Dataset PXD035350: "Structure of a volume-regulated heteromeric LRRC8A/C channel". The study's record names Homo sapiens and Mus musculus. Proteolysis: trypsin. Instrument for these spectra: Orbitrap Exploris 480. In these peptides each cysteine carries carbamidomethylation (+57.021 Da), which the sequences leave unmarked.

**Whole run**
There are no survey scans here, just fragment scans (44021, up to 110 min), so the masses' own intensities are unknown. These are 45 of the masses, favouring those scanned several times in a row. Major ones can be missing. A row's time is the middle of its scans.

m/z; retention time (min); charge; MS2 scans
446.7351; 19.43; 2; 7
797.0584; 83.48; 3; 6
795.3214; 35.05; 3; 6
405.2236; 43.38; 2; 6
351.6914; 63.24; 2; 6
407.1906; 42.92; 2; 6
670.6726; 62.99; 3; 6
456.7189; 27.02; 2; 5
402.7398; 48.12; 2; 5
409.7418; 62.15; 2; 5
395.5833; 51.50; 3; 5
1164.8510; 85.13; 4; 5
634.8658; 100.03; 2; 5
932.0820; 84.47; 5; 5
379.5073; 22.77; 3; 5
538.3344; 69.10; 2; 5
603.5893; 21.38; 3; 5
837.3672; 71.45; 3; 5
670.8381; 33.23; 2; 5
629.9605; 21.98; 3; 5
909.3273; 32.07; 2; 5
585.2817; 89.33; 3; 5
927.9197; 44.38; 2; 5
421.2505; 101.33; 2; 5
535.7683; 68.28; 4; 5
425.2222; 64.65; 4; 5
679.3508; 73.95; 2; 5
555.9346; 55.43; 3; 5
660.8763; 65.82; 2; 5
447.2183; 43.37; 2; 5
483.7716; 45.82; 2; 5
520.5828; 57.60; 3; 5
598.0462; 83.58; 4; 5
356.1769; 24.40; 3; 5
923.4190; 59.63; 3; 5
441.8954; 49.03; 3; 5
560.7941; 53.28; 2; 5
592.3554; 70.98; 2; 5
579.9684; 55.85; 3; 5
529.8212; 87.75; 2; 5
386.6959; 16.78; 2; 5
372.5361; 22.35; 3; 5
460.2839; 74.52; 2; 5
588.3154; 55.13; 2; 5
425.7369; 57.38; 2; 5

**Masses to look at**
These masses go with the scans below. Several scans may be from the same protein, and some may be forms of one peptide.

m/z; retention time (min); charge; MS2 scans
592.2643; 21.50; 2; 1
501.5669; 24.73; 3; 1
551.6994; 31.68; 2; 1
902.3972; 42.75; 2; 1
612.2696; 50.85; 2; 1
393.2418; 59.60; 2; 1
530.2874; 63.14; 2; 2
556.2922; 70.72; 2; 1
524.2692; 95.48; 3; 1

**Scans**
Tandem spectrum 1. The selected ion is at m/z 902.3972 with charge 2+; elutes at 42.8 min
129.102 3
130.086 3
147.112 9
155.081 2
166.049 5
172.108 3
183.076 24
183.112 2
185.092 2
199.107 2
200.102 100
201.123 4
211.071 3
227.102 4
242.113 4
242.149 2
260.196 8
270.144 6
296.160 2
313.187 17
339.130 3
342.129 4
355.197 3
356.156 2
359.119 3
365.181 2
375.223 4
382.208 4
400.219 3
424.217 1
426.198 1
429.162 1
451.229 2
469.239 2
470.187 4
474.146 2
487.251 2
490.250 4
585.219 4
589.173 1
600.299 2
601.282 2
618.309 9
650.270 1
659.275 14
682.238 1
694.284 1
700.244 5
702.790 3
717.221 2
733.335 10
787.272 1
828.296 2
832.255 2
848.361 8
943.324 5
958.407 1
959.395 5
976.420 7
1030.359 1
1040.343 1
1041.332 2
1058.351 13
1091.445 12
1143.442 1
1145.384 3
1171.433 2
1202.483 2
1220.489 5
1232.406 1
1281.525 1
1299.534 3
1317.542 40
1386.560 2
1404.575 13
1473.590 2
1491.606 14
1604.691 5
Explained peaks: 129.102 (y1-18); 130.086 (y1-17); 147.112 (y1); 172.108 (a2); 183.076 (b2-17); 183.112 (int LS-18); 185.092 (int SP); 199.107 (int PE-28); 200.102 (b2); 201.123 (int LS); 227.102 (int PE); 242.149 (int QL); 260.196 (y2); 296.160 (b3-17); 313.187 (b3); 342.129 (int PED); 359.119 (int DQD); 375.223 (y3); 382.208 (b4-18); 400.219 (b4); 429.162 (int SPED); 469.239 (b5-18); 470.187 (int PEDQ); 474.146 (int DQDD); 487.251 (b5); 490.250 (y4); 585.219 (int PEDQD); 600.299 (y5-18); 601.282 (y5-17); 618.309 (y5); 650.270 (y11-18^2); 659.275 (y11^2); 700.244 (int PEDQDD); 702.790 (y12^2); 733.335 (y6); 848.361 (y7); 958.407 (y8-18); 959.395 (y8-17); 976.420 (y8); 1091.445 (y9); 1202.483 (y10-18); 1220.489 (y10); 1299.534 (y11-18); 1317.542 (y11); 1386.560 (y12-18); 1404.575 (y12); 1473.590 (y13-18); 1491.606 (y13); 1604.691 (y14)
Possible identities:
- AQLSSPEDQDDQDDIK | 99%
From: Telomerase-binding protein EST1A (SMG6, Q86US8)

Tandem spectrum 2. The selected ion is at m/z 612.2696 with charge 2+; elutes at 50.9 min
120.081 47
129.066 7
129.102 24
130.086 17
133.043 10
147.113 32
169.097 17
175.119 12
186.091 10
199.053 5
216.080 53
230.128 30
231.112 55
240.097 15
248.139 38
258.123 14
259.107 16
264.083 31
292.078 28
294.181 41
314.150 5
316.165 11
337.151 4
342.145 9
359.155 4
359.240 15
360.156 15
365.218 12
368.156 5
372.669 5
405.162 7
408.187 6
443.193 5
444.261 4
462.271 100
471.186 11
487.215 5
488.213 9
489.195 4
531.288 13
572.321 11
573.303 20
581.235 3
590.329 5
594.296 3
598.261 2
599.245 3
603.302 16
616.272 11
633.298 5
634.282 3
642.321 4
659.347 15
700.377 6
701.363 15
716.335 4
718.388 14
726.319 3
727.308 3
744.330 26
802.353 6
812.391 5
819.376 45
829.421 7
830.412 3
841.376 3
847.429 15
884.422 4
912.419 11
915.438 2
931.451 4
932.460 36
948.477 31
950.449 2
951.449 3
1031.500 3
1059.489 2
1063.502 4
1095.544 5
Explained peaks: 133.043 (a1); 175.119 (y1); 264.083 (a2); 292.078 (b2); 359.240 (y3); 405.162 (b3); 531.288 (y5); 642.321 (y6-17); 659.347 (y6); 802.353 (y7-17); 819.376 (y7); 915.438 (y8-17); 932.460 (y8); 1063.502 (y9)
Possible identities:
- CMICQGDIAR | 99%
From: Telomerase-binding protein EST1A (SMG6, Q86US8)
Likely interfering peptide: QFTEQQPAFK (2+, m/z 612.31): 147.113 (y1); 294.181 (y2); 365.218 (y3); 462.271 (y4); 590.329 (y5); 634.282 (b5); 718.388 (y6); 847.429 (y7); 948.477 (y8); 1095.544 (y9)

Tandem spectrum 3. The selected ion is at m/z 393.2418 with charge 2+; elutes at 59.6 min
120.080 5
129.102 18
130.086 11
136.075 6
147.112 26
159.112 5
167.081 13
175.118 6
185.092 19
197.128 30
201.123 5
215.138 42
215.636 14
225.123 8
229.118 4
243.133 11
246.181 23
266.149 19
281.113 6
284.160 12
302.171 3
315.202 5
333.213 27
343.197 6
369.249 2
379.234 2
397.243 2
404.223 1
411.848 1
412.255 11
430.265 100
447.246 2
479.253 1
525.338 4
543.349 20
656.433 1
Explained peaks: 129.102 (y1-18); 130.086 (y1-17); 147.112 (y1); 167.081 (int PS-18); 185.092 (int PS); 215.138 (a2); 215.636 (y4^2); 225.123 (b2-18); 243.133 (b2); 246.181 (y2); 266.149 (int PSV-18); 284.160 (int PSV); 315.202 (y3-18); 333.213 (y3); 397.243 (int LPSV); 412.255 (y4-18); 430.265 (y4); 525.338 (y5-18); 543.349 (y5); 656.433 (y6)
Possible identities:
- ELLPSVK | 99%
From: Telomerase-binding protein EST1A (SMG6, Q86US8) (or a close relative)

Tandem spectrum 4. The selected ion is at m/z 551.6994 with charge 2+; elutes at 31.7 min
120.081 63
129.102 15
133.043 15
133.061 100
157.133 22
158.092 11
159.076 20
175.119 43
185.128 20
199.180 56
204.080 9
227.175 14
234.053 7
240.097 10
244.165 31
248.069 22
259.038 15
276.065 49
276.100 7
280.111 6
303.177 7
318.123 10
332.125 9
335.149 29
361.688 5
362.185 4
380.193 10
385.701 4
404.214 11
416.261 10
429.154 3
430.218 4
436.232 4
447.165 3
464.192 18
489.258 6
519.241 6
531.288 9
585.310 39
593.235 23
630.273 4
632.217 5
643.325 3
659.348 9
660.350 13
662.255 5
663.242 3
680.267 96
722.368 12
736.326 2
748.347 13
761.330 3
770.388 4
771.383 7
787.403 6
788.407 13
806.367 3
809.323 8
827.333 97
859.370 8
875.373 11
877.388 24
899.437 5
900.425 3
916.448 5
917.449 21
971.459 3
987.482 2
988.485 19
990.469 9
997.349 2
Explained peaks: 120.081 (imm F); 133.043 (imm C(cam)); 158.092 (y1-17); 175.119 (y1); 248.069 (a2); 276.065 (b2); 318.123 (y2-17); 332.125 (y5-17^2); 335.149 (y2); 447.165 (y3-17); 464.192 (y3); 593.235 (y4); 662.255 (y5-18); 663.242 (y5-17); 680.267 (y5); 809.323 (y6-18); 827.333 (y6)
Possible identities:
- DCFSEECR | 99%
From: Telomerase-binding protein EST1A (SMG6, Q86US8)
Likely interfering peptide: LLETQDGAEK (2+, m/z 552.28): 227.175 (b2); 404.214 (y4); 519.241 (y5); 748.347 (y7); 877.388 (y8); 990.469 (y9)

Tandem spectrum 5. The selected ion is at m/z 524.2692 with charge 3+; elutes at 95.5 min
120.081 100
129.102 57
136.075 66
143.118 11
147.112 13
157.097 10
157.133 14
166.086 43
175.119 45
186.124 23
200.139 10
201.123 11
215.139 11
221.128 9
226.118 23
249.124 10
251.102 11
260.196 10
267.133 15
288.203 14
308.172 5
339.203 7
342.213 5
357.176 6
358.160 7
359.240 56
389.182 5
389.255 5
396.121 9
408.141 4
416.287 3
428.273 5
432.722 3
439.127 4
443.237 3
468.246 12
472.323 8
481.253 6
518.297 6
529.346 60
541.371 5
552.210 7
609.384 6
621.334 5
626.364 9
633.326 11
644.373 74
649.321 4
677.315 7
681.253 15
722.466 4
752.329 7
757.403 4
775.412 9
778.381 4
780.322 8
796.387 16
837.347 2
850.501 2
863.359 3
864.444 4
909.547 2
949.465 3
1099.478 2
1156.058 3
Explained peaks: 120.081 (imm F); 136.075 (imm Y); 175.119 (y1); 186.124 (b3-18^2); 288.203 (y2); 342.213 (y3-17); 357.176 (int DGLA); 358.160 (int LED); 359.240 (y3); 389.255 (b3); 408.141 (int EDY); 472.323 (y4); 518.297 (b4); 529.346 (y5); 626.364 (y6-18); 633.326 (b5); 644.373 (y6); 757.403 (y7-18); 775.412 (y7); 778.381 (b6-18); 796.387 (b6); 1099.478 (b9)
Possible identities:
- FKLEDYMDGLAIR | 98%
From: Telomerase-binding protein EST1A (SMG6, Q86US8)

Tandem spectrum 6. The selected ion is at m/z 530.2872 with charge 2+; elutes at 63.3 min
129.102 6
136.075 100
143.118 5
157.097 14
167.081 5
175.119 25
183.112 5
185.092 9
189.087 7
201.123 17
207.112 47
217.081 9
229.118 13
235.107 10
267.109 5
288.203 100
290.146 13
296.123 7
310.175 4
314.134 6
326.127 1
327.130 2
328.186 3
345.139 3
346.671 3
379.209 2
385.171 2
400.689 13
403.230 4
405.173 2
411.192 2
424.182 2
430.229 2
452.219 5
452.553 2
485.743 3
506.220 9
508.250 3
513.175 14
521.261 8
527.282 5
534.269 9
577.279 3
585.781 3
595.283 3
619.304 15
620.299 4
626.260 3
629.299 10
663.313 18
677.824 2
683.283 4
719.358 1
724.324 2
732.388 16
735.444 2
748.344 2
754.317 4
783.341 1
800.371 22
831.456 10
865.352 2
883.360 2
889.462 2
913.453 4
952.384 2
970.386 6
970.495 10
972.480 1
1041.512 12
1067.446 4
Explained peaks: 175.119 (y1); 201.123 (a2); 229.118 (b2); 290.146 (y2); 310.175 (b3-18); 328.186 (b3); 405.173 (y3); 506.220 (y4); 619.304 (y5); 732.388 (y6); 831.456 (y7)
Possible identities:
- EVVLLTDDR | 99%
From: Telomerase-binding protein EST1A (SMG6, Q86US8)

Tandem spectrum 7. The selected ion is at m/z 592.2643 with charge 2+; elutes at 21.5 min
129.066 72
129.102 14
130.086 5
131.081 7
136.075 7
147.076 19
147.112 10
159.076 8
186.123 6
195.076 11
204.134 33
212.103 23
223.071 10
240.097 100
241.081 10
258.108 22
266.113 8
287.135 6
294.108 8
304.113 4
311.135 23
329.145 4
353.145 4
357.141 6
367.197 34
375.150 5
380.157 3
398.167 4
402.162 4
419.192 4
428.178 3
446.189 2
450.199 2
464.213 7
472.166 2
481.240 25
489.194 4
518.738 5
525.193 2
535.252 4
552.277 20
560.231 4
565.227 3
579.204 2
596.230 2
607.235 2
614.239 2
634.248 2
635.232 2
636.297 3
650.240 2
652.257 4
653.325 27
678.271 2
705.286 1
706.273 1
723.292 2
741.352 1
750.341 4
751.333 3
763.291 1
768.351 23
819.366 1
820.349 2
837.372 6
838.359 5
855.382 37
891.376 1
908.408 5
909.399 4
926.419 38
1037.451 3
Explained peaks: 129.102 (y1-18); 130.086 (y1-17); 131.081 (int AS-28); 136.075 (imm Y); 147.112 (y1); 159.076 (int AS); 186.123 (y2-18); 204.134 (y2); 240.097 (b2-18); 241.081 (b2-17); 258.108 (b2); 287.135 (int QAS); 304.113 (int SDT); 311.135 (b3-18); 329.145 (b3); 367.197 (y3); 375.150 (int ASDT); 398.167 (b4-18); 402.162 (int QASD); 419.192 (y8-18^2); 450.199 (int TANY); 464.213 (y4-17); 481.240 (y4); 518.738 (y10-18^2); 535.252 (y5-17); 552.277 (y5); 614.239 (b6-18); 636.297 (y6-17); 653.325 (y6); 750.341 (y7-18); 768.351 (y7); 837.372 (y8-18); 838.359 (y8-17); 855.382 (y8); 908.408 (y9-18); 909.399 (y9-17); 926.419 (y9); 1037.451 (y10-17)
Possible identities:
- EQASDTANYGK | 99%
From: Telomerase-binding protein EST1A (SMG6, Q86US8)

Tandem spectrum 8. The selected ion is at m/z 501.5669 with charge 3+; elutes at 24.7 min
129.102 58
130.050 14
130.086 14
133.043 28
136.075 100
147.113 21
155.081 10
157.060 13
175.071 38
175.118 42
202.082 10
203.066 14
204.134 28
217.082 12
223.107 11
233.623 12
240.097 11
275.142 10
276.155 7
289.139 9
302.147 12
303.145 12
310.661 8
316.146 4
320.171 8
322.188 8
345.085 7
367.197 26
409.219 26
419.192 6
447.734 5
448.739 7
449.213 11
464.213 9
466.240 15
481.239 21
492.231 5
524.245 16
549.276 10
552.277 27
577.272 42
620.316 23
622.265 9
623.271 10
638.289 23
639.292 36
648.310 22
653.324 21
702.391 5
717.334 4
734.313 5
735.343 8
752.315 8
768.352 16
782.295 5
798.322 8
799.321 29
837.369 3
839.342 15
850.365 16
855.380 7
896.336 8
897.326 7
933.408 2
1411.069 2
Relative to scan 7, this peptide measures about 319.16 Da heavier. Shared peaks include scan 7's y1, y2, y3, y4, y5, y6, y7 and y8. Shifted by that mass: that scan's b2 to 577.272 (b4 here), b3 to 648.310 (b5 here).
Explained peaks: 129.102 (y1-18); 130.086 (y1-17); 136.075 (imm Y); 147.113 (y1); 204.134 (y2); 217.082 (int DT); 289.139 (b4^2); 303.145 (b2-17); 316.146 (b5-17^2); 320.171 (b2); 367.197 (y3); 419.192 (y8-18^2); 449.213 (b3); 464.213 (y4-17); 481.239 (y4); 549.276 (a4); 552.277 (y5); 577.272 (b4); 620.316 (a5); 648.310 (b5); 653.324 (y6); 717.334 (b6-18); 735.343 (b6); 768.352 (y7); 837.369 (y8-18); 850.365 (b7); 855.380 (y8); 933.408 (b8-18)
Possible identities:
- YREQASDTANYGK | 99%
From: Telomerase-binding protein EST1A (SMG6, Q86US8)
Likely interfering peptide: DSCNDSFR (2+, m/z 500.69): 175.118 (y1); 203.066 (b2); 322.188 (y2); 409.219 (y3); 524.245 (y4); 638.289 (y5); 798.322 (y6)

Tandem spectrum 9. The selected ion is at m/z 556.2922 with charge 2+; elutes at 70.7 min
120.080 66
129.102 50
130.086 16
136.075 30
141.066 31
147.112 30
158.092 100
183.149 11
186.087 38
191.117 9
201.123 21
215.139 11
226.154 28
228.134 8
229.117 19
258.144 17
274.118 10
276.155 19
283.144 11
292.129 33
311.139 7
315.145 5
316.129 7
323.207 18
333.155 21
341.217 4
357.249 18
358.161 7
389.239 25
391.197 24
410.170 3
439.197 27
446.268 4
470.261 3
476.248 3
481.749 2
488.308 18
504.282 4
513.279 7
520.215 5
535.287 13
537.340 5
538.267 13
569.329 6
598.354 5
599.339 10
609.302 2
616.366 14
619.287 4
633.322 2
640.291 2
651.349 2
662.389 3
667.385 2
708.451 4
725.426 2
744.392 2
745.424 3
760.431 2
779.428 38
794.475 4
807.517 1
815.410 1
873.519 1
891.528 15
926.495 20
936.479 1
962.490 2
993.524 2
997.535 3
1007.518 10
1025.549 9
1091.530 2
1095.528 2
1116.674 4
Explained peaks: 120.080 (imm F); 129.102 (y1-18); 130.086 (y1-17); 136.075 (imm Y); 147.112 (y1); 158.092 (a2); 186.087 (b2); 228.134 (int QV); 258.144 (y2-18); 276.155 (y2); 283.144 (int FY-28); 292.129 (int YQ); 311.139 (int FY); 315.145 (b3-18); 316.129 (b3-17); 333.155 (b3); 341.217 (int QVI); 389.239 (y3); 391.197 (int YQV); 439.197 (int FYQ); 470.261 (int QVIE); 488.308 (y4); 504.282 (int YQVI); 538.267 (int FYQV); 598.354 (y5-18); 599.339 (y5-17); 616.366 (y5); 779.428 (y6); 926.495 (y7); 997.535 (y8)
Possible identities:
- NAFYQVIEK | 99%
From: Telomerase-binding protein EST1A (SMG6, Q86US8)
Likely interfering peptide: VEELPPKPLEQGDETPKPPKPDPLK (5+, m/z 556.50): 229.117 (b2); 357.249 (y3); 358.161 (b3); 569.329 (y5); 794.475 (y7); 891.528 (y8); 1116.674 (y10)

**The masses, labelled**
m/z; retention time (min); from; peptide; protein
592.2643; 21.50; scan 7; EQASDTANYGK; SMG6
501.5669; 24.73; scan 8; YREQASDTANYGK; SMG6
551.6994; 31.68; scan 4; DCFSEECR; SMG6
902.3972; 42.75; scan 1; AQLSSPEDQDDQDDIK; SMG6
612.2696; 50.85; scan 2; CMICQGDIAR; SMG6
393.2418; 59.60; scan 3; ELLPSVK; SMG6 (or a close relative)
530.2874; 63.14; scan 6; EVVLLTDDR; SMG6
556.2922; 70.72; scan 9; NAFYQVIEK; SMG6
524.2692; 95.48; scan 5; FKLEDYMDGLAIR; SMG6

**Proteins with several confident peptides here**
- Scans 1, 2, 3, 4, 5, 6, 7, 8 and 9: 9 peptides of Telomerase-binding protein EST1A (SMG6, Q86US8). These scans cover residues 646-654, 698-710, 728-750, 957-964, 996-1011, 1021-1027 and 1385-1393 of its 1419 residues. 1 of the peptides could also come from a close relative.